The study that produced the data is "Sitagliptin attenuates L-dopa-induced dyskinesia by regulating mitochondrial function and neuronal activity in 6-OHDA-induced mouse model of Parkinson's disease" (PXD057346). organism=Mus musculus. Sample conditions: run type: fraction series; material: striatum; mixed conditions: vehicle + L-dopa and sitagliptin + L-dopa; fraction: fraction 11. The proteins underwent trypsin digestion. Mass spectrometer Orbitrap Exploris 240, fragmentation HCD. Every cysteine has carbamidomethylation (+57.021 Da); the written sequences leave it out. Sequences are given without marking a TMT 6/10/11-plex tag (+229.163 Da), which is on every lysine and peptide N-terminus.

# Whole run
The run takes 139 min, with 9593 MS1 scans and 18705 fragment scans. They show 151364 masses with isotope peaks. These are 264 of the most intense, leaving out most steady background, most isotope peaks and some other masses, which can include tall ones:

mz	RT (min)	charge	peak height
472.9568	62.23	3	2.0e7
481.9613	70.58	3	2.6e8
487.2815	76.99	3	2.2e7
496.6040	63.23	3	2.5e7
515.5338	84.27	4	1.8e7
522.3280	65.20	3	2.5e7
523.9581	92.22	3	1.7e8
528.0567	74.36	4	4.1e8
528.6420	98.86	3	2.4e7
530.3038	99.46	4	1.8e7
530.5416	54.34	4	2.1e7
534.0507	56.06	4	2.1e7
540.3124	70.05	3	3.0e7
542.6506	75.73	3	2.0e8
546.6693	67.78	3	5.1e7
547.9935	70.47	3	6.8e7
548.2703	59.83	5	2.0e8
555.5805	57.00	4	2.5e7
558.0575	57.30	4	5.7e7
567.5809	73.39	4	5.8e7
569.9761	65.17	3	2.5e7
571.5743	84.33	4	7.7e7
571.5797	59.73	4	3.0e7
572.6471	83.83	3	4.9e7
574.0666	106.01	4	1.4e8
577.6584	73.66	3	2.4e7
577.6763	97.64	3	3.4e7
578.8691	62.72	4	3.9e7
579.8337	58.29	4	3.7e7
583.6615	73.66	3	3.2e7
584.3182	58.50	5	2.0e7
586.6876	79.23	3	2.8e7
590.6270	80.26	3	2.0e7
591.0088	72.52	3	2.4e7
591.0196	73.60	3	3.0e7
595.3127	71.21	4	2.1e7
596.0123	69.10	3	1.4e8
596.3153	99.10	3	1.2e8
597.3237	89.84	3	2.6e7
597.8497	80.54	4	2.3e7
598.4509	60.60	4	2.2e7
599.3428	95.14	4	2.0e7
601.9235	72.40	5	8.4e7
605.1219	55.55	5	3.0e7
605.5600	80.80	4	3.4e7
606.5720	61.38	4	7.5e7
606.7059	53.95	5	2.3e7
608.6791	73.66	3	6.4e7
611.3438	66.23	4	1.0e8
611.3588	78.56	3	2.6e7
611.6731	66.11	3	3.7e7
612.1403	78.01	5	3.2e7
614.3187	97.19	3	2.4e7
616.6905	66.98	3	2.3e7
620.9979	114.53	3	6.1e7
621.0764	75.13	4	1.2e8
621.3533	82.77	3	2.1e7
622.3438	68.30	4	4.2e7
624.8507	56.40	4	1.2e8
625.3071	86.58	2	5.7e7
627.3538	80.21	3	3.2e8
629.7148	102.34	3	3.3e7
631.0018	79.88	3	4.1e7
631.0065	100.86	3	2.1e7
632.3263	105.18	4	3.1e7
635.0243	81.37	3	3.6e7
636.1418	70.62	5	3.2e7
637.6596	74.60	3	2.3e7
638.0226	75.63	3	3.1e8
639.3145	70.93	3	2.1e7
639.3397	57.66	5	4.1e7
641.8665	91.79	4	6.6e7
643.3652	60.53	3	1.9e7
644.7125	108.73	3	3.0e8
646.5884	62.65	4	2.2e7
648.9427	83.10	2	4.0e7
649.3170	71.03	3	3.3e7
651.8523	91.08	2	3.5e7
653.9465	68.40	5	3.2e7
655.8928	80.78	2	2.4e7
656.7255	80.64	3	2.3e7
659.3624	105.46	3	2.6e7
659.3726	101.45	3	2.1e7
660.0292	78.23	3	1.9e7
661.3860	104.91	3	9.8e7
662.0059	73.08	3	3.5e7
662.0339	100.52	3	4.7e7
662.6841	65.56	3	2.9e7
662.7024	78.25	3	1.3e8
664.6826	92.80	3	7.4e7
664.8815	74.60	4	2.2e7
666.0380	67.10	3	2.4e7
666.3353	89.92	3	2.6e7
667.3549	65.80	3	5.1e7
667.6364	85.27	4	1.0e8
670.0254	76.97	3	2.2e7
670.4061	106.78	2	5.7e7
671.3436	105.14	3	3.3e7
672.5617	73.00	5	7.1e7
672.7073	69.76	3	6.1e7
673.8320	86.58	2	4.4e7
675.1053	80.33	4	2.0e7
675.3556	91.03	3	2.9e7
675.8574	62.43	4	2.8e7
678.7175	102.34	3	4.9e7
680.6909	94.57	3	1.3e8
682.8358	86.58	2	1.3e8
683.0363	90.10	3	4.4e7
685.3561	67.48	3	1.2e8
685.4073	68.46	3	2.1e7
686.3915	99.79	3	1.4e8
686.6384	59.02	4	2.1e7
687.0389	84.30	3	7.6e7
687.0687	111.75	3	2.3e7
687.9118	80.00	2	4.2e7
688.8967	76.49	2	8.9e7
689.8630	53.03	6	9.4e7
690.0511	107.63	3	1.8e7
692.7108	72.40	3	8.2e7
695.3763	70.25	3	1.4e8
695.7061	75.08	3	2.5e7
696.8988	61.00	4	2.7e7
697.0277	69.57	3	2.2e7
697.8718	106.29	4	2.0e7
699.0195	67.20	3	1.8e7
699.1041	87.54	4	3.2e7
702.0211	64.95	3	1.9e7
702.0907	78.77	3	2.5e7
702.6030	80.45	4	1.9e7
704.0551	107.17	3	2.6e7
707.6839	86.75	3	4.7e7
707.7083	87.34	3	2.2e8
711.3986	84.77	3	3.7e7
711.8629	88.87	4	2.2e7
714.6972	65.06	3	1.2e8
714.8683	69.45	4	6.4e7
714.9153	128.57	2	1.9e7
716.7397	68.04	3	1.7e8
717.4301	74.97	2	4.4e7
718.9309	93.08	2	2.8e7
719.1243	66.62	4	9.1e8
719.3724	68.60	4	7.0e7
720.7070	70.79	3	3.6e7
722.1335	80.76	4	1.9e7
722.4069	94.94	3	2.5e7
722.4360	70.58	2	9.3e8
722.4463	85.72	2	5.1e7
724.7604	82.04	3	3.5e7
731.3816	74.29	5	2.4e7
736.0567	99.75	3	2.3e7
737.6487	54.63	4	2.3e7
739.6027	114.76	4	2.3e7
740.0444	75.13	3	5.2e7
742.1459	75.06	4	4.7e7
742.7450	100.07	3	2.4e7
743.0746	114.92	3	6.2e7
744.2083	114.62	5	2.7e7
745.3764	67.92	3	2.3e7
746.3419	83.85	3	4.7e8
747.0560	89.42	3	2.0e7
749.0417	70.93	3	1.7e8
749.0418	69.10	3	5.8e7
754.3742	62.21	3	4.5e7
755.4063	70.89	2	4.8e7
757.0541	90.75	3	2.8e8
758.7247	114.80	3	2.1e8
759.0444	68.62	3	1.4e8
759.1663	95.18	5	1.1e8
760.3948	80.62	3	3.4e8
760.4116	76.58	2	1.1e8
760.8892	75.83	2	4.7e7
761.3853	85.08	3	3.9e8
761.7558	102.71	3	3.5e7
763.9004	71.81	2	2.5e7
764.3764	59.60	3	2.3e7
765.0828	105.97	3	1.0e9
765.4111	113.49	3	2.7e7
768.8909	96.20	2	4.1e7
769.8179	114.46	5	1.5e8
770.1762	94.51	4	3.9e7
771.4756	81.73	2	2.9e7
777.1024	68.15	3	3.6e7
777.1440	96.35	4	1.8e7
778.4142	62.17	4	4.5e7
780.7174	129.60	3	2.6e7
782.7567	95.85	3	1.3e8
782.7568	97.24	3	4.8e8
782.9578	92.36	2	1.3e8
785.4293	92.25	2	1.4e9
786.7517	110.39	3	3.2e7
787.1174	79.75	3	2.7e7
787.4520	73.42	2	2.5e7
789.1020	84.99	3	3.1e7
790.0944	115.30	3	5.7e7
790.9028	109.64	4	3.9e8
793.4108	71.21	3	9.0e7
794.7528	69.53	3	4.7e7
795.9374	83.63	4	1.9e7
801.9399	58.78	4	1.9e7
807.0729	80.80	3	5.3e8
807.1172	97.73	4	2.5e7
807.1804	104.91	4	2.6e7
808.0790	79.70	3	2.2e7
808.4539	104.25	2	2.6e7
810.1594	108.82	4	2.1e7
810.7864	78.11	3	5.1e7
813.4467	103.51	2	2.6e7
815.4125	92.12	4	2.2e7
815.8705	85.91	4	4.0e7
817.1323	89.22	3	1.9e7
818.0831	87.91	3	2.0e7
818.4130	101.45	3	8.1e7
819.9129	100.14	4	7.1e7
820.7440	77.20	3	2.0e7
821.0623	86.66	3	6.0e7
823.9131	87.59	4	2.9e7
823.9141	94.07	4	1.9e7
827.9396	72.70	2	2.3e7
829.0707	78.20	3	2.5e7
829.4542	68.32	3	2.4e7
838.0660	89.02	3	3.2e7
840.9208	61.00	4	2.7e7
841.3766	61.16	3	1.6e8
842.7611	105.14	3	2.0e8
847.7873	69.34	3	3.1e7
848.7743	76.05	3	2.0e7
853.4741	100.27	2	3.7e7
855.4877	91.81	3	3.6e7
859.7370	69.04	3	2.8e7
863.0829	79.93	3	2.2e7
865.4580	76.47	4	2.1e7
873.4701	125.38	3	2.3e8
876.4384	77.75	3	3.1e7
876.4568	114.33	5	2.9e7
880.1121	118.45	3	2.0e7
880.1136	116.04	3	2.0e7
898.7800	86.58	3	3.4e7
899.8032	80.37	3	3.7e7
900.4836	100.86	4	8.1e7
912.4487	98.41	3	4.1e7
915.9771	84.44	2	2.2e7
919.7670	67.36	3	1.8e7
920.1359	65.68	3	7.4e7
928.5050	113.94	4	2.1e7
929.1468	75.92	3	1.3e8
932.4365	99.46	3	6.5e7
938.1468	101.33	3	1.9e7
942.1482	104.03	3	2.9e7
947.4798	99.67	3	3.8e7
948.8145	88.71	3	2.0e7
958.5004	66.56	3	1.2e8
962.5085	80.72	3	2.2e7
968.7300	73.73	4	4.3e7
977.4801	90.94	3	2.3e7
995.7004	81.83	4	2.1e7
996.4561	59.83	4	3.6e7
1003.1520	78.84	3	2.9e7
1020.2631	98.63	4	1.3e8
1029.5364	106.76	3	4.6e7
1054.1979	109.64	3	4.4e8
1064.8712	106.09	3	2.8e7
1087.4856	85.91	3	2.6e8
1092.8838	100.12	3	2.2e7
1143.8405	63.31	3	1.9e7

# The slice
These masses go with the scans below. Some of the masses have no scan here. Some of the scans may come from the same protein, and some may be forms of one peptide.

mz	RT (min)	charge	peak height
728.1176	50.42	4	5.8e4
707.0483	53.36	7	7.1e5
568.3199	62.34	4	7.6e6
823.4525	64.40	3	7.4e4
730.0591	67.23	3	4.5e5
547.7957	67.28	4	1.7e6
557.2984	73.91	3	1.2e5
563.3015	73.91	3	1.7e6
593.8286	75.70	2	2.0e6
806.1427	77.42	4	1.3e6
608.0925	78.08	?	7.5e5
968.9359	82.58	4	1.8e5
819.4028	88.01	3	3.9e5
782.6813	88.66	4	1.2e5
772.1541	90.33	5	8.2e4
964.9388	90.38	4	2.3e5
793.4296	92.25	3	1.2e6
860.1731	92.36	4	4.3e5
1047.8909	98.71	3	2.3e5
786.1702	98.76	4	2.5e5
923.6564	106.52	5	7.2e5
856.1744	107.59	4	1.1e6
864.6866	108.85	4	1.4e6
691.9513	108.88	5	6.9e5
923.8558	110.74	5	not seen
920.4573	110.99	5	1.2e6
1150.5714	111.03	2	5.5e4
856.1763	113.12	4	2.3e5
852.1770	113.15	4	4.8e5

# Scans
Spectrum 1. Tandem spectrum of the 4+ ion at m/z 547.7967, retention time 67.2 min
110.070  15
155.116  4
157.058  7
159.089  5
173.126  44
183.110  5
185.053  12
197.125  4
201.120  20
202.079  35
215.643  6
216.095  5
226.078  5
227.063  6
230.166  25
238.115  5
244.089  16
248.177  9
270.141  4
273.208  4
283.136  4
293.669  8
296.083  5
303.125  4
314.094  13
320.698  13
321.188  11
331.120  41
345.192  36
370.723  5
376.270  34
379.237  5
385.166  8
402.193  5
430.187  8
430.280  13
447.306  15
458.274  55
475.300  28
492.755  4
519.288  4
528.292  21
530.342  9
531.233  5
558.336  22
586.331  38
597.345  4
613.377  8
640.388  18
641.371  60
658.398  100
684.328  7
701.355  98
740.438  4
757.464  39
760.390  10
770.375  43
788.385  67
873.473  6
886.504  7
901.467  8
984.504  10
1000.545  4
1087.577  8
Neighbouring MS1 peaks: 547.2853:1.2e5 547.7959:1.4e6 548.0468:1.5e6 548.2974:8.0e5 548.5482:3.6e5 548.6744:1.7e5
Fragment assignments: int(SL-CO) 173.126, int(SL-H2O) 183.110, int(SL) 201.120, int(SN) 202.079, y2-NH3²⁺ 215.643, int(QD-CO) 216.095, whole tag 230.166, int(QD) 244.089, int(QT[Dehydrated]A) 283.136, y4-H2O²⁺ 320.698, y4-NH3²⁺ 321.188, int(QDS) 331.120, b1 345.192, y5-NH3²⁺ 370.723, y1 376.270, y5²⁺ 379.237, int(TVSN) 402.193, int(VSNE) 430.187, a2 430.280, y2 447.306, b2 458.274, y3 530.342, a3 558.336, b3 586.331, y4-H2O 640.388, y4-NH3 641.371, y4 658.398, b4-NH3 684.328, b4 701.355, y5-NH3 740.438, y5 757.464, a5 760.390, b5-H2O 770.375, b5 788.385, a6 873.473, y6 886.504, b6 901.467, b7-H2O 984.504, y7 1000.545, y8 1087.577
Best match: DIQDSLTVSNEVQT[Dehydrated]AK - highly likely

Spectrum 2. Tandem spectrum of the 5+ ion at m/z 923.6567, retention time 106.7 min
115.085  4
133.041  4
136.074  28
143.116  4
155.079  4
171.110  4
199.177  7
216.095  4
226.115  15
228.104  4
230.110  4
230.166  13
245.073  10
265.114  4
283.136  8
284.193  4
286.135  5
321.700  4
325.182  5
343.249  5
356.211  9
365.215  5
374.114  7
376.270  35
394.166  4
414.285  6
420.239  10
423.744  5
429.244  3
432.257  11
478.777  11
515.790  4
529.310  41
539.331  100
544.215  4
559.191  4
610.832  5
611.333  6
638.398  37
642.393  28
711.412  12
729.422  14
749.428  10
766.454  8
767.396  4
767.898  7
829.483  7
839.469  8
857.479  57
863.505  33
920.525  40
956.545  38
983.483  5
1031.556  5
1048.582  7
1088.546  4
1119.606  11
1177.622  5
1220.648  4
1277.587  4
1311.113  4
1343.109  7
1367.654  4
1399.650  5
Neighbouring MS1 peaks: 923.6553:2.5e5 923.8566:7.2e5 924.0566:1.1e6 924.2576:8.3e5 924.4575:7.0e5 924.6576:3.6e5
Fragment assignments: C(cam) immonium 133.041, Y immonium 136.074, int(LG-CO) 143.116, int(GP) 155.079, int(LG) 171.110, int(SQ) 216.095, int(PQ) 226.115, int(TQ) 230.110, whole tag 230.166, int(DE) 245.073, int(YT) 265.114, int(QGP) 283.136, int(LIG) 284.193, int(GID) 286.135, int(PQV) 325.182, b1 343.249, int(DEE) 374.114, y1 376.270, b2 414.285, y5-NH3²⁺ 423.744, y5²⁺ 432.257, b3 529.310, y2 539.331, y3 638.398, b4 642.393, b5-H2O 711.412, b5 729.422, y4-NH3 749.428, y4 766.454, a6 829.483, b6-H2O 839.469, b6 857.479, y5 863.505, y6 920.525, b7 956.545, b15²⁺ 983.483, y7 1048.582, b17²⁺ 1088.546, b8 1119.606, y8 1177.622, b9 1220.648
Best match: IADISQVYTQNAEM[Oxidation]RPLGCCMILIGIDEEQGPQVYK - more likely than not; alternatively IADISQVYTQNAEMRPLGCCM[Oxidation]ILIGIDEEQGPQVYK - less likely

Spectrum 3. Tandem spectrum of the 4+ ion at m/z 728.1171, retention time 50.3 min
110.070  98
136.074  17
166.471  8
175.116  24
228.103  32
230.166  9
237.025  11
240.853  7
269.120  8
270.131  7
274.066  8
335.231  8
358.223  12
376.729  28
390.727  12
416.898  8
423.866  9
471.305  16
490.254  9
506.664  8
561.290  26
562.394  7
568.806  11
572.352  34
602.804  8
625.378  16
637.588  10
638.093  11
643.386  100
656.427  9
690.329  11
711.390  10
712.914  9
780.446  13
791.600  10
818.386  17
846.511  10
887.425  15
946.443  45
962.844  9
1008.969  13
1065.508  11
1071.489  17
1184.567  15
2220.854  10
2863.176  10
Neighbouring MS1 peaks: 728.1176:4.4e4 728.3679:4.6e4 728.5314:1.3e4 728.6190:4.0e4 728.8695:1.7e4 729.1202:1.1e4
Fragment assignments: H immonium 110.070, y1 175.116, whole tag 230.166, b1 358.223, b5²⁺ 390.727, b2 471.305, y4 490.254, y5 561.290, b8²⁺ 568.806, b3 572.352, b4-H2O 625.378, b4 643.386, y6 690.329, b5 780.446, y7 818.386, y15²⁺ 887.425, y8 946.443, y17²⁺ 1008.969, y18²⁺ 1065.508
Best match: QLTAHLQDVNRELTN[Deamidated]QQEASVER - more likely than not; alternatively QLTAHLQDVN[Deamidated]RELTNQQEASVER - less likely

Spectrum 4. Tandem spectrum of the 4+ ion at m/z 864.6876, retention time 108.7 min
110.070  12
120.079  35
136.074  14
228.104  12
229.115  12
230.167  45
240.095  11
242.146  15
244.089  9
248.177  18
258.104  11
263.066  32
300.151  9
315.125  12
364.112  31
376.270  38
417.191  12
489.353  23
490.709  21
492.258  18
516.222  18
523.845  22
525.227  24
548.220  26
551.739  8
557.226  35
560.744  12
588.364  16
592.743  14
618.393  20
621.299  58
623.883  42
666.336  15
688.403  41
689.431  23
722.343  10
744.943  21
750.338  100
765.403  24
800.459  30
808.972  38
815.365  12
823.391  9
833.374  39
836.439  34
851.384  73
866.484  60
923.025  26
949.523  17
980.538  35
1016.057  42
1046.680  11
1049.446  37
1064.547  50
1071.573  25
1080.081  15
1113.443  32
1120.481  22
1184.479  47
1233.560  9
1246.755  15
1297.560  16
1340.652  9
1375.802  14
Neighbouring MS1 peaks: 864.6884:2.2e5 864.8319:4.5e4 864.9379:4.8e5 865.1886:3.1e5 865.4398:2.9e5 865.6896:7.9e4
Fragment assignments: F immonium 120.079, int(DI) 229.115, whole tag 230.167, int(LQ) 242.146, int(DQ) 244.089, int(M[Oxidation]D) 263.066, int(DAL) 300.151, int(QAD) 315.125, int(TM[Oxidation]D) 364.112, y1 376.270, y2 489.353, b2 492.258, y5²⁺ 523.845, y6²⁺ 588.364, y3 618.393, b3 621.299, y7²⁺ 623.883, y8²⁺ 688.403, y4 689.431, a4 722.343, y9²⁺ 744.943, b4 750.338, y10-NH3²⁺ 800.459, y10²⁺ 808.972, a5 823.391, b5-H2O 833.374, b5 851.384, y11²⁺ 866.484, y12²⁺ 923.025, y13²⁺ 980.538, y14²⁺ 1016.057, y5 1046.680, b7-CH4SO 1049.446, y15-NH3²⁺ 1071.573, y15²⁺ 1080.081, b7 1113.443, b8-CH4SO 1120.481, b8 1184.479, b9-CH4SO 1233.560, y7 1246.755, b9 1297.560, y8 1375.802
Best match: DFEETM[Oxidation]DALQADIDQLEAEKAELK - almost certain

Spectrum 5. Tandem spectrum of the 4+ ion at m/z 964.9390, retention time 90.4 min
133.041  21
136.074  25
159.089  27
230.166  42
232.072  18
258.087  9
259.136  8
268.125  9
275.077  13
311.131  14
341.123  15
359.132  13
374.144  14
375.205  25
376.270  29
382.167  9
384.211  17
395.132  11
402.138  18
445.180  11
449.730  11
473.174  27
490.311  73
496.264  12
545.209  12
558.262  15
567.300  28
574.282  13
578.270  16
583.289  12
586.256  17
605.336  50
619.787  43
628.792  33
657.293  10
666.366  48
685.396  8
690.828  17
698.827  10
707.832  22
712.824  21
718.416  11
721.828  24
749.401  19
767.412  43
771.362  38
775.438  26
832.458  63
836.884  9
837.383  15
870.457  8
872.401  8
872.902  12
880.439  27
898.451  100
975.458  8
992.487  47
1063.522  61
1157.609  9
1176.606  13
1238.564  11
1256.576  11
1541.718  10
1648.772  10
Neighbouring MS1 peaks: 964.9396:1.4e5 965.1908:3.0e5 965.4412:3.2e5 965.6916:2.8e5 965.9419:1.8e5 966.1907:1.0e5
Fragment assignments: C(cam) immonium 133.041, Y immonium 136.074, W immonium 159.089, whole tag 230.166, int(AC) 232.072, int(PC) 258.087, int(CGG) 275.077, int(PCT-H2O) 341.123, int(PCT) 359.132, b5-H2O²⁺ 375.205, y1 376.270, b5²⁺ 384.211, int(CAY) 395.132, int(PSGC) 402.138, b6²⁺ 449.730, int(PSGCA) 473.174, y2 490.311, b2 496.264, int(PCTW) 545.209, b3 567.300, b8²⁺ 578.270, int(PSGCAI) 586.256, y3 605.336, b9-H2O²⁺ 619.787, b9²⁺ 628.792, b4 666.366, b10-H2O²⁺ 712.824, y4 718.416, b10²⁺ 721.828, b5-H2O 749.401, b5 767.412, b11²⁺ 771.362, y5 775.438, y6 832.458, b12²⁺ 836.884, b12²⁺ iso1 837.383, a6 870.457, b13²⁺ 872.401, b13²⁺ iso1 872.902, b6-H2O 880.439, b6 898.451, y7-NH3 975.458, y7 992.487, y8 1063.522, y9 1176.606, b9-H2O 1238.564, b9 1256.576, b11 1541.718, y14 1648.772
Best match: EHAVTMPCTWVMACAYAPSGCAIACGGLDNK - almost certain

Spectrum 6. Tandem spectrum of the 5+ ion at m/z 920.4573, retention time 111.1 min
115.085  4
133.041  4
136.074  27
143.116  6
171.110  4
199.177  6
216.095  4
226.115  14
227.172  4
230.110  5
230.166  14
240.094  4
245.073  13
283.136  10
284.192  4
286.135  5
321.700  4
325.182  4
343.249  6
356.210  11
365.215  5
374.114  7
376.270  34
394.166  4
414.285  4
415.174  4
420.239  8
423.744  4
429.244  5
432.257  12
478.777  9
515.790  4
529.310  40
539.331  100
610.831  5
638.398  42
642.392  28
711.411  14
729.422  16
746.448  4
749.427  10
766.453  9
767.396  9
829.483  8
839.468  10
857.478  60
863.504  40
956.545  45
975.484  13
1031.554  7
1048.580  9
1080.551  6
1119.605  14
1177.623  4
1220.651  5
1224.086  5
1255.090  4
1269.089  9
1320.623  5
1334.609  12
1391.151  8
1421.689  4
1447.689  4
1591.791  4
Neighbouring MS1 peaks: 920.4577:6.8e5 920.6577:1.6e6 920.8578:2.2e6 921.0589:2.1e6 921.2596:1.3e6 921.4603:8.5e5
Fragment assignments: C(cam) immonium 133.041, Y immonium 136.074, int(LG-CO) 143.116, int(LG) 171.110, int(IL-CO) 199.177, int(SQ) 216.095, int(PQ) 226.115, int(IL) 227.172, int(TQ) 230.110, whole tag 230.166, int(DE) 245.073, int(QGP) 283.136, int(LIG) 284.192, int(GID) 286.135, int(PQV) 325.182, b1 343.249, int(DEE) 374.114, y1 376.270, b2 414.285, int(GIDE) 415.174, y5-NH3²⁺ 423.744, y5²⁺ 432.257, b3 529.310, y2 539.331, y3 638.398, b4 642.392, b5-H2O 711.411, b5 729.422, y4-NH3 749.427, y4 766.453, a6 829.483, b6-H2O 839.468, b6 857.478, y5 863.504, b7 956.545, b15²⁺ 975.484, y7 1048.580, b17²⁺ 1080.551, b8 1119.605, y8 1177.623, b9 1220.651, b20²⁺ 1269.089, b21²⁺ 1334.609, b22²⁺ 1391.151, y10 1421.689, b23²⁺ 1447.689, y12 1591.791
Best match: IADISQVYTQNAEMRPLGCCMILIGIDEEQGPQVYK - almost certain

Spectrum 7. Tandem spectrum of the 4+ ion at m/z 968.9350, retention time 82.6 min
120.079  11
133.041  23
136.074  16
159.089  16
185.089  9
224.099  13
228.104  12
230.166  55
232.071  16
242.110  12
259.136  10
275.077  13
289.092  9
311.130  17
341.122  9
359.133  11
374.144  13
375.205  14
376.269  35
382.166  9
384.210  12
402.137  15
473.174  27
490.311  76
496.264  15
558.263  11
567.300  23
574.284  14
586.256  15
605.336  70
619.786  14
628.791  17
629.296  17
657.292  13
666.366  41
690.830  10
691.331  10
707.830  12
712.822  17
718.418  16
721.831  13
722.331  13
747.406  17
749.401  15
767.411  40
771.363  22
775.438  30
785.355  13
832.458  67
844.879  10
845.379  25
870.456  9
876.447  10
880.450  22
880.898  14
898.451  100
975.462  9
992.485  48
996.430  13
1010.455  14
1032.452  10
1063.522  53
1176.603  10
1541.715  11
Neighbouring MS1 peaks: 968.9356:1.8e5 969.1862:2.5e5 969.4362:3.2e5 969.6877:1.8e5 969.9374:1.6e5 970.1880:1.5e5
Compared with scan 5, this peptide measures about 15.98 Da heavier. The peaks in common include that scan's y2, y3, y4, y5, y6, y7, y8 and y9. Moved by the same mass, divided by the ion's charge: scan 5's b12²⁺ to 844.879.
Fragment assignments: C(cam) immonium 133.041, Y immonium 136.074, W immonium 159.089, int(PS) 185.089, int(PSG-H2O) 224.099, whole tag 230.166, int(AC) 232.071, int(PSG) 242.110, int(CGG) 275.077, int(GCA) 289.092, int(PCT-H2O) 341.122, int(PCT) 359.133, b5-H2O²⁺ 375.205, y1 376.269, b5²⁺ 384.210, int(PSGC) 402.137, int(PSGCA) 473.174, y2 490.311, b2 496.264, b3 567.300, int(PSGCAI) 586.256, y3 605.336, b9-H2O²⁺ 619.786, b9²⁺ 628.791, b9²⁺ iso1 629.296, b4 666.366, b10-H2O²⁺ 712.822, y4 718.418, b10²⁺ 721.831, b10²⁺ iso1 722.331, b5-H2O 749.401, b5 767.411, b11²⁺ 771.363, y5 775.438, y6 832.458, b12²⁺ 844.879, a6 870.456, b6 898.451, y7-NH3 975.462, y7 992.485, y8 1063.522, y9 1176.603, b11 1541.715
Best match: EHAVTMPCTWVM[Oxidation]ACAYAPSGCAIACGGLDNK - almost certain
Apparently also in the isolation window: GYDYGPQFQGICEATLEGEQGK, charge 3, m/z 969.13; its peaks: y5 747.406, b5 785.355, y6 876.447, b7 1010.455

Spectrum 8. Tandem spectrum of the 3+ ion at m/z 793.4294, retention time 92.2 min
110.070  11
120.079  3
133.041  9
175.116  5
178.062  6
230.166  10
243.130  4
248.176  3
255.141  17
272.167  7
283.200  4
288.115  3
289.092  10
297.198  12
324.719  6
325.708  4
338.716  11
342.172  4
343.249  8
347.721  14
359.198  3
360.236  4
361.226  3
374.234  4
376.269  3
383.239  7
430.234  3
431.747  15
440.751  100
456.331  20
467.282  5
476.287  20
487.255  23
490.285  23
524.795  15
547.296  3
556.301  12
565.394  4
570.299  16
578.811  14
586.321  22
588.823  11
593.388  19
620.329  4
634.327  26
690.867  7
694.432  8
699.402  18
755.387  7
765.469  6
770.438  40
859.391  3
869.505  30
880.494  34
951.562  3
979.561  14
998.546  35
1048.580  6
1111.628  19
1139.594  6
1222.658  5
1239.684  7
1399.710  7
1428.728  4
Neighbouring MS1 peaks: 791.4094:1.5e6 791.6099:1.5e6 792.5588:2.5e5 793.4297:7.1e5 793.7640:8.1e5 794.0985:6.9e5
Fragment assignments: H immonium 110.070, C(cam) immonium 133.041, y1 175.116, whole tag 230.166, int(LE) 243.130, y2-NH3 255.141, y2 272.167, int(TAD) 288.115, int(CQ) 289.092, b3²⁺ 297.198, b4-H2O²⁺ 338.716, y3-NH3 342.172, b1 343.249, b4²⁺ 347.721, y3 359.198, b5-H2O²⁺ 374.234, b5²⁺ 383.239, y4 430.234, b6-H2O²⁺ 431.747, b6²⁺ 440.751, b2 456.331, y5 487.255, b7²⁺ 490.285, a3 565.394, b8²⁺ 570.299, y6 586.321, b3 593.388, b9²⁺ 634.327, b10²⁺ 690.867, b4 694.432, y7 699.402, b11²⁺ 755.387, b5 765.469, y8 770.438, y9 869.505, b6 880.494, a7 951.562, b7 979.561, y10 998.546, y11 1111.628, b8 1139.594, y12-NH3 1222.658, y12 1239.684, y13 1399.710
Best match: LLHTADVCQLEVALVGASPR - almost certain

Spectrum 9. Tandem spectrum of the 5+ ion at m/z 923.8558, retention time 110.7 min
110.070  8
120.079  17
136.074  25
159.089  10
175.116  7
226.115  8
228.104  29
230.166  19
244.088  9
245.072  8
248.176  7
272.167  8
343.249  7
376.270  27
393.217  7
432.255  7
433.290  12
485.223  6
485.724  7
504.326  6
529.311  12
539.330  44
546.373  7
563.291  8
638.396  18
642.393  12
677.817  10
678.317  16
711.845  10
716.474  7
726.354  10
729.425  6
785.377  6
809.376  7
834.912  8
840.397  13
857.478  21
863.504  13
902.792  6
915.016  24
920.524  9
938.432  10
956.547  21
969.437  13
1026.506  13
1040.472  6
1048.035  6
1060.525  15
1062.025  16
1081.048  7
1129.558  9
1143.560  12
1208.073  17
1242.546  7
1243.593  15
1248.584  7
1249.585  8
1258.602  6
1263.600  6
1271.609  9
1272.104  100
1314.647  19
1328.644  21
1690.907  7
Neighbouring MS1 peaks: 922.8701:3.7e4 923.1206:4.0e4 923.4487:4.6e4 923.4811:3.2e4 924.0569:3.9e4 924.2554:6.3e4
Fragment assignments: Y immonium 136.074, whole tag 230.166, b1 343.249, y1 376.270, y5²⁺ 432.255, b3 529.311, y2 539.330, y3 638.396, b4 642.393, b5 729.425, b6 857.478, y5 863.504, y6 920.524, b7 956.547
Best match: IADISQVYTQNAEM[Oxidation]RPLGCCMILIGIDEEQGPQVYK with an M+1 precursor - about even; alternatively IADISQVYTQNAEMRPLGCCM[Oxidation]ILIGIDEEQGPQVYK with an M+1 precursor - about even

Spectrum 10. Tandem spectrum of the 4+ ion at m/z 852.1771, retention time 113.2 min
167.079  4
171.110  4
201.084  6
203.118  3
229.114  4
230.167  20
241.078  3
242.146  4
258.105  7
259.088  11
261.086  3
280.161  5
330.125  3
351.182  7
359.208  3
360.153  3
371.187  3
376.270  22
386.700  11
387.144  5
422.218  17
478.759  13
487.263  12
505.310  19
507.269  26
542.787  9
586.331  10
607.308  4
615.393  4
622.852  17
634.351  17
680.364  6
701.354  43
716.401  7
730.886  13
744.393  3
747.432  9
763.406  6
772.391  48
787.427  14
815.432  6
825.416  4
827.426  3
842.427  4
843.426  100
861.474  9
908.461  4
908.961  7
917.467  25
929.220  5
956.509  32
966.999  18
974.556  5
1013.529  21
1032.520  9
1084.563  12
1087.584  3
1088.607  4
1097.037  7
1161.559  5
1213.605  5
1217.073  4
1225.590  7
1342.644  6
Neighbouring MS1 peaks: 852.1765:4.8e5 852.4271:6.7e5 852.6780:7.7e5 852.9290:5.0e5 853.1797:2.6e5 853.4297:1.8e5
Fragment assignments: int(LG) 171.110, int(AE) 201.084, int(VE) 229.114, whole tag 230.167, int(EE-H2O) 241.078, int(ALG) 242.146, int(DAA) 258.105, int(EE) 259.088, int(EM) 261.086, int(AEE) 330.125, b1 359.208, int(EMV) 360.153, int(DAAL) 371.187, y1 376.270, int(GAEE) 387.144, b2 487.263, y2 505.310, b3 586.331, y8²⁺ 622.852, y3 634.351, y9²⁺ 680.364, b4 701.354, y10²⁺ 730.886, a5 744.393, y4 747.432, b5 772.391, y11²⁺ 787.427, a6 815.432, b6-H2O 825.416, b6 843.426, y5 861.474, y13-H2O²⁺ 908.461, y13-NH3²⁺ 908.961, y13²⁺ 917.467, b7 956.509, y14²⁺ 966.999, y6 974.556, b8 1013.529, y15²⁺ 1032.520, b9 1084.563, y16²⁺ 1097.037, y17²⁺ 1161.559, b10 1213.605, y19-NH3²⁺ 1217.073, y19²⁺ 1225.590, b11 1342.644
Best match: EQVDAALGAEEMVEMLTDRNLNLEEK - almost certain

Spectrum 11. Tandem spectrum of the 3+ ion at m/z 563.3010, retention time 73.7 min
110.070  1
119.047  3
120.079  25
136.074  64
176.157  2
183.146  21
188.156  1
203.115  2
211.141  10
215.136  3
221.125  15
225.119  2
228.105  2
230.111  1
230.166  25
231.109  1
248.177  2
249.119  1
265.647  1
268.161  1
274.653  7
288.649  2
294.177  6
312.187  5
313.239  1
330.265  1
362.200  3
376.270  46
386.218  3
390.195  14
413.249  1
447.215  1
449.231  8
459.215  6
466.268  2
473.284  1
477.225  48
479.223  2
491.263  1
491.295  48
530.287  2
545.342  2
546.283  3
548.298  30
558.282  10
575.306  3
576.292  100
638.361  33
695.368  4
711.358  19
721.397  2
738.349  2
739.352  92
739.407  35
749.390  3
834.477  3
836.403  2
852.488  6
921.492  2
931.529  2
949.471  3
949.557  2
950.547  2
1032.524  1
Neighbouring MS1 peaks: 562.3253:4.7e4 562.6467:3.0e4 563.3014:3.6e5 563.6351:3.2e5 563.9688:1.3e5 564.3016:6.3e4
Fragment assignments: F immonium 120.079, Y immonium 136.074, int(PL-CO) 183.146, int(PL) 211.141, int(LT) 215.136, int(TF-CO) 221.125, whole tag 230.166, int(TF-H2O) 231.109, int(TF) 249.119, int(PLT-H2O) 294.177, int(PLT) 312.187, a1 362.200, y1 376.270, b1 390.195, int(SVYP) 447.215, a2 449.231, b2-H2O 459.215, y6-H2O²⁺ 466.268, y2-H2O 473.284, b2 477.225, y2 491.295, a3 548.298, b3-H2O 558.282, b3 576.292, y3 638.361, a4 711.358, y4-H2O 721.397, b4 739.352, y4 739.407, y5-H2O 834.477, b5 836.403, y5 852.488, y6-H2O 931.529, b7-H2O 1032.524
Best match: CSVYPLTFDK - almost certain

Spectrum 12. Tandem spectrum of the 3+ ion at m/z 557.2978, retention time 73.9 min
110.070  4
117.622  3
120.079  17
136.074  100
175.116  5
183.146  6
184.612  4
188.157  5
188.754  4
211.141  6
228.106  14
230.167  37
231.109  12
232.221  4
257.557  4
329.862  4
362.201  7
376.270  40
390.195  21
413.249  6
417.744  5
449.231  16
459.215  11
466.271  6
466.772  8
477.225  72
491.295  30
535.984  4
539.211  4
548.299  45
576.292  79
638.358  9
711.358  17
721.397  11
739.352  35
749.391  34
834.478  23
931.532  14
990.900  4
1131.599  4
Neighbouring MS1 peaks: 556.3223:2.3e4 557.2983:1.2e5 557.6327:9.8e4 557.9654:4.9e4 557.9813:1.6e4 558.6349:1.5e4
Compared with scan 11, this peptide measures about 18.01 Da lighter. Shared peaks include that scan's b1, b2, b3, b4, y1, y2 and y3. Shifted by that mass: scan 11's y4 to 721.397, y5 to 834.478.
Fragment assignments: F immonium 120.079, Y immonium 136.074, int(PL-CO) 183.146, int(PL) 211.141, whole tag 230.167, int(T[Dehydrated]F) 231.109, a1 362.201, y1 376.270, b1 390.195, y5²⁺ 417.744, a2 449.231, b2-H2O 459.215, y6²⁺ 466.271, b2 477.225, y2 491.295, a3 548.299, b3 576.292, y3 638.358, a4 711.358, y4 721.397, b4 739.352, y5 834.478, y6 931.532
Best match: CSVYPLT[Dehydrated]FDK - highly likely

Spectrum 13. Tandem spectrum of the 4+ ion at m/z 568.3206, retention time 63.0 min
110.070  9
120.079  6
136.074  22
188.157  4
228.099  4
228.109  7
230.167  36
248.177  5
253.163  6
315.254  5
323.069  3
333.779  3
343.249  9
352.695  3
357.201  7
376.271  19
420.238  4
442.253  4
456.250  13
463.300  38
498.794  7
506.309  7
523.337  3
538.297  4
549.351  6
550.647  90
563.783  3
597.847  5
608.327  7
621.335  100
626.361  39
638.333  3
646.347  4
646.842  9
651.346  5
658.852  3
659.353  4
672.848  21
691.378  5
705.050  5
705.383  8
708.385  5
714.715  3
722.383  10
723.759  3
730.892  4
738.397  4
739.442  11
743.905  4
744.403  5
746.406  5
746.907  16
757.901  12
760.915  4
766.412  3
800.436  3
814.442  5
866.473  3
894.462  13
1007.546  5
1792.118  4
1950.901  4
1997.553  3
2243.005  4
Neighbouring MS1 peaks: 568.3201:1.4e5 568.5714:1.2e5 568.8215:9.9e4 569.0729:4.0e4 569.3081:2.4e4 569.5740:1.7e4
Fragment assignments: Y immonium 136.074, whole tag 230.167, a1 315.254, b1 343.249, y1 376.271, int(DLRA) 456.250, y2 463.300, b2 506.309, y12³⁺ 550.647, y8²⁺ 597.847, b8-NH3²⁺ 608.327, b3 621.335, y3 626.361, y9-NH3²⁺ 646.842, b9-NH3²⁺ 672.848, b10-NH3²⁺ 722.383, b10²⁺ 730.892, y4 739.442, b11-NH3²⁺ 757.901, b11²⁺ 766.412, b12-NH3²⁺ 814.442
Best match: LYDLRADREVAIYSK - almost certain

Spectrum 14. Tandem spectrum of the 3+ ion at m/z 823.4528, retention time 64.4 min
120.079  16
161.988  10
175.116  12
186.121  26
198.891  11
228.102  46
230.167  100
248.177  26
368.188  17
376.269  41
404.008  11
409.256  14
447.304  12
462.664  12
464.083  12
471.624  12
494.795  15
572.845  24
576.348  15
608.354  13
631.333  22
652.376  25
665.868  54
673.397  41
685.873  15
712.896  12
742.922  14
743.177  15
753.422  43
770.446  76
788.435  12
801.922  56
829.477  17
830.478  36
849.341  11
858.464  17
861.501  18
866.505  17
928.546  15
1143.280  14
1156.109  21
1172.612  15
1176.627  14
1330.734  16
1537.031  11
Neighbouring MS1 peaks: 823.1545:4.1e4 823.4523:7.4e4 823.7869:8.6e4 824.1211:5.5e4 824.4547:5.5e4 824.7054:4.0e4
Fragment assignments: F immonium 120.079, whole tag 230.167, y1 376.269, b5²⁺ 494.795, b7²⁺ 608.354, b4 631.333, y3 652.376, b8²⁺ 665.868, b9-NH3²⁺ 685.873, y4 753.422, b11²⁺ 801.922, b12²⁺ 858.464, y5 866.505, b8 1330.734
Best match: GNMVKLNDGSQITFEK - highly likely

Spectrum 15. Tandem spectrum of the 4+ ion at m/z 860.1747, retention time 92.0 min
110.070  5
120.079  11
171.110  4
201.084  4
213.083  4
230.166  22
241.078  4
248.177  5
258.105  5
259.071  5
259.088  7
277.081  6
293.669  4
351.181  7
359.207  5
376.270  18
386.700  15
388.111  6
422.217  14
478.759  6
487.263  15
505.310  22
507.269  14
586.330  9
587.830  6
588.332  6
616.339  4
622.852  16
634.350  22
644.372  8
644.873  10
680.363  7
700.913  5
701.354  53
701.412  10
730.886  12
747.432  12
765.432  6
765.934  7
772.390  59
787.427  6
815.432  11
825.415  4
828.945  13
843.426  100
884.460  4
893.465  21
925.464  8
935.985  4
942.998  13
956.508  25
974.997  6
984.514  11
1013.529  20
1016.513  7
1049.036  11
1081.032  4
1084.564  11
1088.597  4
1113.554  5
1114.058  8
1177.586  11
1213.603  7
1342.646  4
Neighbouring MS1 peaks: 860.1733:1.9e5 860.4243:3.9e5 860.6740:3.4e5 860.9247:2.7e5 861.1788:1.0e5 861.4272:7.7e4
Relative to scan 10, this peptide measures about 31.99 Da heavier. The peaks in common include that scan's y1, y2, y3, y4, y8²⁺, y9²⁺, y10²⁺ and y11²⁺.
Fragment assignments: int(LG) 171.110, int(AE) 201.084, whole tag 230.166, int(EE-H2O) 241.078, int(DAA) 258.105, int(EM[Oxidation]-H2O) 259.071, int(EE) 259.088, int(EM[Oxidation]) 277.081, b1 359.207, y1 376.270, b2 487.263, y2 505.310, b3 586.330, y3-H2O 616.339, y8²⁺ 622.852, y3 634.350, y9²⁺ 680.363, b4 701.354, y10²⁺ 730.886, y4 747.432, b5 772.390, y11²⁺ 787.427, a6 815.432, b6-H2O 825.415, b6 843.426, y13-CH4SO²⁺ 893.465, y13²⁺ 925.464, y14-CH4SO²⁺ 942.998, b7 956.508, y14²⁺ 974.997, b8 1013.529, b9 1084.564, y7 1088.597, b10 1213.603, b11 1342.646
Best match: EQVDAALGAEEM[Oxidation]VEM[Oxidation]LTDRNLNLEEK - almost certain

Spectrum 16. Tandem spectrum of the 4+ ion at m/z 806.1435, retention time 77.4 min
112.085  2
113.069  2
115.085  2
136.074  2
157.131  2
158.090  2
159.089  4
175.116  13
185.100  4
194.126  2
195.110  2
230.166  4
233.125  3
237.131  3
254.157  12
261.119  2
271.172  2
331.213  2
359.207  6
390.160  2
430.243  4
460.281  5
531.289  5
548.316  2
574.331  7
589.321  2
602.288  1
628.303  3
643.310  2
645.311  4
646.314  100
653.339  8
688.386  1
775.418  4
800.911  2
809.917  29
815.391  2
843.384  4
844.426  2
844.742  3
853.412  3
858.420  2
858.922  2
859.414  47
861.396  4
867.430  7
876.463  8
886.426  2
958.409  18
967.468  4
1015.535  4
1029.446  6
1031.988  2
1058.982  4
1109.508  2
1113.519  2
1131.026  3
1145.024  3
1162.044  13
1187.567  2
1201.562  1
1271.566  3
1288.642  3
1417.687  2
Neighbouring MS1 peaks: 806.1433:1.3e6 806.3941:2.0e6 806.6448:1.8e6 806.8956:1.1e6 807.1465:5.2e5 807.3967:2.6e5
Fragment assignments: R-NH3 immonium 112.085, Y immonium 136.074, y1-NH3 158.090, W immonium 159.089, y1 175.116, whole tag 230.166, int(PY-CO) 233.125, int(PR) 254.157, int(PY) 261.119, y2-NH3 271.172, a1 331.213, b1 359.207, int(PYE) 390.160, b2 430.243, y4 460.281, b3 531.289, y5 589.321, b4-H2O 628.303, int(PRPYE) 643.310, y17³⁺ 645.311, b4 646.314, y11²⁺ 653.339, y6 688.386, y7 775.418, y14-H2O²⁺ 800.911, y14²⁺ 809.917, y15-H2O²⁺ 858.420, y15-NH3²⁺ 858.922, y22³⁺ 859.414, y15²⁺ 867.430, y8 876.463, y17²⁺ 967.468, y9-NH3 1015.535, y18²⁺ 1031.988, y19²⁺ 1113.519, y20²⁺ 1162.044, y12-NH3 1417.687
Best match: EATDPRPYEAEN[Deamidated]AIESWRTSVETALR - almost certain

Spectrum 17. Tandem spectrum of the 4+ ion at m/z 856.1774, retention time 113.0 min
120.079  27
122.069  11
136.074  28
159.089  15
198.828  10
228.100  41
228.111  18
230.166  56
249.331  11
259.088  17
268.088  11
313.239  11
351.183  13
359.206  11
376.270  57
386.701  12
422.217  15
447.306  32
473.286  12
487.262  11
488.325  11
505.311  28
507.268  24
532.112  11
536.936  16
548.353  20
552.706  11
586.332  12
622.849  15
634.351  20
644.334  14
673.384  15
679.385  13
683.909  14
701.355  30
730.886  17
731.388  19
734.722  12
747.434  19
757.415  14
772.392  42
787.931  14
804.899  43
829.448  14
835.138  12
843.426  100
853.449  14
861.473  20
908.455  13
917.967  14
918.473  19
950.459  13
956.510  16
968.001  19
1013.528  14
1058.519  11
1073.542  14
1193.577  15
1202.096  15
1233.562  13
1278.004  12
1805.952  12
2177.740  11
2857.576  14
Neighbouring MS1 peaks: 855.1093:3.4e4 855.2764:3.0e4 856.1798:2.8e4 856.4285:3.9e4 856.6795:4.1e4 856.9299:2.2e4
Relative to scan 15, this peptide measures about 15.99 Da lighter. Shared peaks include that scan's b7, b8, y1, y2, y3, y4, y8²⁺ and y10²⁺.
Fragment assignments: whole tag 230.166, b1 359.206, y1 376.270, b2 487.262, y2 505.311, b3 586.332, y8²⁺ 622.849, y3 634.351, b4 701.355, y10²⁺ 730.886, y10²⁺ iso1 731.388, y4 747.434, b5 772.392, b6 843.426, y5 861.473, y13-H2O²⁺ 908.455, b7 956.510, b8 1013.528
Best match: EQVDAALGAEEM[Oxidation]VEMLTDRNLNLEEK - about even; alternatively EQVDAALGAEEMVEM[Oxidation]LTDRNLNLEEK - about even

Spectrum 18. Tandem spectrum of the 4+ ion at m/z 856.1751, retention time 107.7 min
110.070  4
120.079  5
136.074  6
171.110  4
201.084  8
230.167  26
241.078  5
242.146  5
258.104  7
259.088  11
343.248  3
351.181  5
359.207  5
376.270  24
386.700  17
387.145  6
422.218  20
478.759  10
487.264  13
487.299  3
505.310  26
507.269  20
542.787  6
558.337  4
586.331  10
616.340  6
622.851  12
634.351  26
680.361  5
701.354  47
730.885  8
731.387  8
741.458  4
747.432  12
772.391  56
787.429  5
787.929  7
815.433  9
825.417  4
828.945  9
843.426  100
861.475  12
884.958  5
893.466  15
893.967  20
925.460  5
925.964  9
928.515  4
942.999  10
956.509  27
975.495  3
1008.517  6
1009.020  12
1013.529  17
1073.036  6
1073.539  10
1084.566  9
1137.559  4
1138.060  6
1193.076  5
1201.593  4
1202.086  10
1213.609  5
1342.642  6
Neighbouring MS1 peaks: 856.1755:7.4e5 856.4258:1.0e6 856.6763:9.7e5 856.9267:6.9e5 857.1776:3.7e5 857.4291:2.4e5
Relative to scan 15, this peptide measures about 16.00 Da lighter. Recurring here: scan 15's y2, y3, y4, y8²⁺, y9²⁺, y10²⁺, y11²⁺ and y13²⁺.
Fragment assignments: int(LG) 171.110, int(AE) 201.084, whole tag 230.167, int(EE-H2O) 241.078, int(ALG) 242.146, int(DAA) 258.104, int(EE) 259.088, b1 359.207, y1 376.270, int(GAEE) 387.145, b2 487.264, y2-H2O 487.299, y2 505.310, a3 558.337, b3 586.331, y3-H2O 616.340, y8²⁺ 622.851, y3 634.351, y9²⁺ 680.361, b4 701.354, y10²⁺ 730.885, y10²⁺ iso1 731.387, y4 747.432, b5 772.391, y11²⁺ 787.429, y11²⁺ iso1 787.929, a6 815.433, b6-H2O 825.417, b6 843.426, y5 861.475, y13-CH4SO²⁺ 893.466, y13-CH4SO²⁺ iso1 893.967, y13²⁺ 925.460, y13²⁺ iso1 925.964, a7 928.515, b7 956.509, b8 1013.529, b9 1084.566, b10 1213.609, b11 1342.642
Best match: EQVDAALGAEEMVEM[Oxidation]LTDRNLNLEEK - more likely than not; alternatively EQVDAALGAEEM[Oxidation]VEMLTDRNLNLEEK - less likely

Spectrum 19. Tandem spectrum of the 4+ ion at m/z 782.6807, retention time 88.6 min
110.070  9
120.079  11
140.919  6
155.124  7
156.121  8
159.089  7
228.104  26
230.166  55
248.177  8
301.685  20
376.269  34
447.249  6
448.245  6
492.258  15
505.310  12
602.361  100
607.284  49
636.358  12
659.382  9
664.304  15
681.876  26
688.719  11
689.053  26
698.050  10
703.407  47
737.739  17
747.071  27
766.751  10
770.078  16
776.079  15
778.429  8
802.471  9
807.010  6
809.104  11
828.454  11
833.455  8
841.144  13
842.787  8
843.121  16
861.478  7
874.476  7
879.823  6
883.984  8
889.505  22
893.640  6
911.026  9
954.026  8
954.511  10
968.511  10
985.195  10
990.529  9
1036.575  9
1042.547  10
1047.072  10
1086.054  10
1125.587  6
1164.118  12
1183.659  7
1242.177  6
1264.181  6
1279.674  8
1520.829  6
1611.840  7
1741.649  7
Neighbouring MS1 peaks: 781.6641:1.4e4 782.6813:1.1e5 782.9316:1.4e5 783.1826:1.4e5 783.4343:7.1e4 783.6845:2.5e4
Fragment assignments: F immonium 120.079, W immonium 159.089, whole tag 230.166, y3²⁺ 301.685, y1 376.269, b2 492.258, y2 505.310, y3 602.361, b3 607.284, b4 664.304, b8²⁺ 681.876, b12³⁺ 698.050, y4 703.407, b13³⁺ 747.071, b14³⁺ 776.079, parent-NH3⁴⁺ 778.429, y5 802.471, b15³⁺ 809.104, y16³⁺ 841.144, b16³⁺ 842.787, b16³⁺ iso1 843.121, y11-H2O²⁺ 874.476, y6 889.505, y7 1036.575, y9 1279.674
Best match: FDDGIKLDKEGWFSVTPEK - almost certain

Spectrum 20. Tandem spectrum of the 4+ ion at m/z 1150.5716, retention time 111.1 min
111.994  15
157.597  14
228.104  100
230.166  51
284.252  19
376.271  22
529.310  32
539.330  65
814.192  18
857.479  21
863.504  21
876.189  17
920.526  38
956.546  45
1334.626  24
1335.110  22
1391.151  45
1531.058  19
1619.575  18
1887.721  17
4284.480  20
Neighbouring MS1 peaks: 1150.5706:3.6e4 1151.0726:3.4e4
Fragment assignments: whole tag 230.166, y1 376.271, b3 529.310, y2 539.330, b6 857.479, y5 863.504, y6 920.526, b7 956.546, b22²⁺ 1391.151
Best match: IADISQVYTQNAEMRPLGCCMILIGIDEEQGPQVYK with an M+1 precursor - highly likely

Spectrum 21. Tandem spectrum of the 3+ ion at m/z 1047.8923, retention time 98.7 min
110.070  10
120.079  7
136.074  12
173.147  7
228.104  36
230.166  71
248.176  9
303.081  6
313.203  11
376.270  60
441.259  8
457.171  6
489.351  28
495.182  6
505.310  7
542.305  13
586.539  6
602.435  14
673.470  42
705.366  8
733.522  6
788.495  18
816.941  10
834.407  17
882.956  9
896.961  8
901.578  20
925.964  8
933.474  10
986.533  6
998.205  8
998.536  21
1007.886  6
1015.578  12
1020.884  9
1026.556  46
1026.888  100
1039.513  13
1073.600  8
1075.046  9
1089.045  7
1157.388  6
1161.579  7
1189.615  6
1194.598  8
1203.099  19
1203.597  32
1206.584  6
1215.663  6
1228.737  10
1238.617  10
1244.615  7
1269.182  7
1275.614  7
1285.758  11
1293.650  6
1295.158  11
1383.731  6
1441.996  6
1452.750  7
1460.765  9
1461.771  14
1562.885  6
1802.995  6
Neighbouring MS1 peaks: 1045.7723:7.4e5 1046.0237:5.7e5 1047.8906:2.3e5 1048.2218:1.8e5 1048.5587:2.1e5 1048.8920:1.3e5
Fragment assignments: Y immonium 136.074, whole tag 230.166, y1 376.270, b2-CH4SO 441.259, y2 489.351, b3-CH4SO 542.305, y3 602.435, y4 673.470, b4-CH4SO 705.366, y5 788.495, b5-CH4SO 834.407, y6 901.578, b6-CH4SO 933.474, y14²⁺ 1015.578, parent-CH4SO³⁺ 1026.556, parent-CH4SO³⁺ iso1 1026.888, b8-CH4SO 1161.579, y9 1228.737, b9-CH4SO 1275.614, y10 1285.758
Best match: M[Oxidation]QTYEVDLNKCGPMVLDALIK - highly likely

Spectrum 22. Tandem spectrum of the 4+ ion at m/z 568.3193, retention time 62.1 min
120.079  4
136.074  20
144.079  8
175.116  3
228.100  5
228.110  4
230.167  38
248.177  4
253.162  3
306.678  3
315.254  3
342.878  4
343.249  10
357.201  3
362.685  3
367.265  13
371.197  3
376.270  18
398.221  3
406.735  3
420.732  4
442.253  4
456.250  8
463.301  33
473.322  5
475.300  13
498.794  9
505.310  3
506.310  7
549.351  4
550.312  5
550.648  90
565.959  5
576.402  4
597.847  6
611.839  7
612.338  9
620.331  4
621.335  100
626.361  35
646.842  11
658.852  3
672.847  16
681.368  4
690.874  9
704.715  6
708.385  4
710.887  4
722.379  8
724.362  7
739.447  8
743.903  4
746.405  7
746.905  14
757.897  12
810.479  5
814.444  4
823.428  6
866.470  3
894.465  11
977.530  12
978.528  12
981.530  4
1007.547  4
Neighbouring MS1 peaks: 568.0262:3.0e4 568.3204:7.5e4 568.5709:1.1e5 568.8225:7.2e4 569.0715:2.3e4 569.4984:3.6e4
The same precursor as scan 13. Recurring here: scan 13's b2, b3, y1, y2, y3, y4, y8²⁺ and y12³⁺.
Fragment assignments: Y immonium 136.074, whole tag 230.167, a1 315.254, b1 343.249, y1 376.270, int(DLRA) 456.250, y2 463.301, b2 506.310, y12³⁺ 550.648, y8²⁺ 597.847, b3 621.335, y3 626.361, y9-NH3²⁺ 646.842, b9-NH3²⁺ 672.847, b9²⁺ 681.368, y10²⁺ 690.874, b10-NH3²⁺ 722.379, y4 739.447, b11-NH3²⁺ 757.897, y5 810.479, b12-NH3²⁺ 814.444
Best match: LYDLRADREVAIYSK - almost certain

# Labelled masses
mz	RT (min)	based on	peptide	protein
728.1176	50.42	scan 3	QLTAHLQDVNRELTN[Deamidated]QQEASVER (site uncertain)	Dctn1
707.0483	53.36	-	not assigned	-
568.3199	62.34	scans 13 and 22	LYDLRADREVAIYSK	Gnb5
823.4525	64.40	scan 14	GNMVKLNDGSQITFEK	Aifm1
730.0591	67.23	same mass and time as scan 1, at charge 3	DIQDSLTVSNEVQT[Dehydrated]AK	Capza2
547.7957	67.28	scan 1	DIQDSLTVSNEVQT[Dehydrated]AK	Capza2
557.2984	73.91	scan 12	CSVYPLT[Dehydrated]FDK	Gnb5
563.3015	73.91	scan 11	CSVYPLTFDK	Gnb5
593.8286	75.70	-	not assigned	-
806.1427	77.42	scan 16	EATDPRPYEAEN[Deamidated]AIESWRTSVETALR	Capza2
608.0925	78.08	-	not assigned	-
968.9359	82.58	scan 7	EHAVTMPCTWVM[Oxidation]ACAYAPSGCAIACGGLDNK	Gnb5
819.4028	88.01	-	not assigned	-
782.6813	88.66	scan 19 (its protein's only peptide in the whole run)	FDDGIKLDKEGWFSVTPEK	Tgs1 (rests on one peptide)
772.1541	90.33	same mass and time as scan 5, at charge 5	EHAVTMPCTWVMACAYAPSGCAIACGGLDNK	Gnb5
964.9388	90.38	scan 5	EHAVTMPCTWVMACAYAPSGCAIACGGLDNK	Gnb5
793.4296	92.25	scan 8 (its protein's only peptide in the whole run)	LLHTADVCQLEVALVGASPR	Glmp (rests on one peptide)
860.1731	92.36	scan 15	EQVDAALGAEEM[Oxidation]VEM[Oxidation]LTDRNLNLEEK	Dctn1
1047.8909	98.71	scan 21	M[Oxidation]QTYEVDLNKCGPMVLDALIK	Sdhb
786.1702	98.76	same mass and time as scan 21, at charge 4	M[Oxidation]QTYEVDLNKCGPMVLDALIK	Sdhb
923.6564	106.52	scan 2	IADISQVYTQNAEM[Oxidation]RPLGCCMILIGIDEEQGPQVYK (site uncertain)	Psma6
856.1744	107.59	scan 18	EQVDAALGAEEMVEM[Oxidation]LTDRNLNLEEK (site uncertain)	Dctn1
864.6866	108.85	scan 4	DFEETM[Oxidation]DALQADIDQLEAEKAELK	Dctn1
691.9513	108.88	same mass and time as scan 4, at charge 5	DFEETM[Oxidation]DALQADIDQLEAEKAELK	Dctn1
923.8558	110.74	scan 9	IADISQVYTQNAEM[Oxidation]RPLGCCMILIGIDEEQGPQVYK with an M+1 precursor (site uncertain)	Psma6
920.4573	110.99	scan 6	IADISQVYTQNAEMRPLGCCMILIGIDEEQGPQVYK	Psma6
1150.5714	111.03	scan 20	IADISQVYTQNAEMRPLGCCMILIGIDEEQGPQVYK with an M+1 precursor	Psma6
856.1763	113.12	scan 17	EQVDAALGAEEM[Oxidation]VEMLTDRNLNLEEK (site uncertain)	Dctn1
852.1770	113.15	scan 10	EQVDAALGAEEMVEMLTDRNLNLEEK	Dctn1

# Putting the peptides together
- Scans 1 and 16: 2 peptides of F-actin-capping protein subunit alpha-2 (Capza2, P47754). These scans cover residues 104-129 and 211-226 of its 286 residues.
- Scans 3, 4, 10, 15, 17 and 18: 3 peptides of Dynactin subunit 1 (Dctn1, O08788). These scans cover residues 428-453, 522-544 and 1011-1034 of its 1281 residues.
- Scans 5, 7, 11, 12, 13 and 22: 3 peptides of Guanine nucleotide-binding protein subunit beta-5 (Gnb5, P62881). These scans cover residues 140-180 and 307-321 of its 395 residues.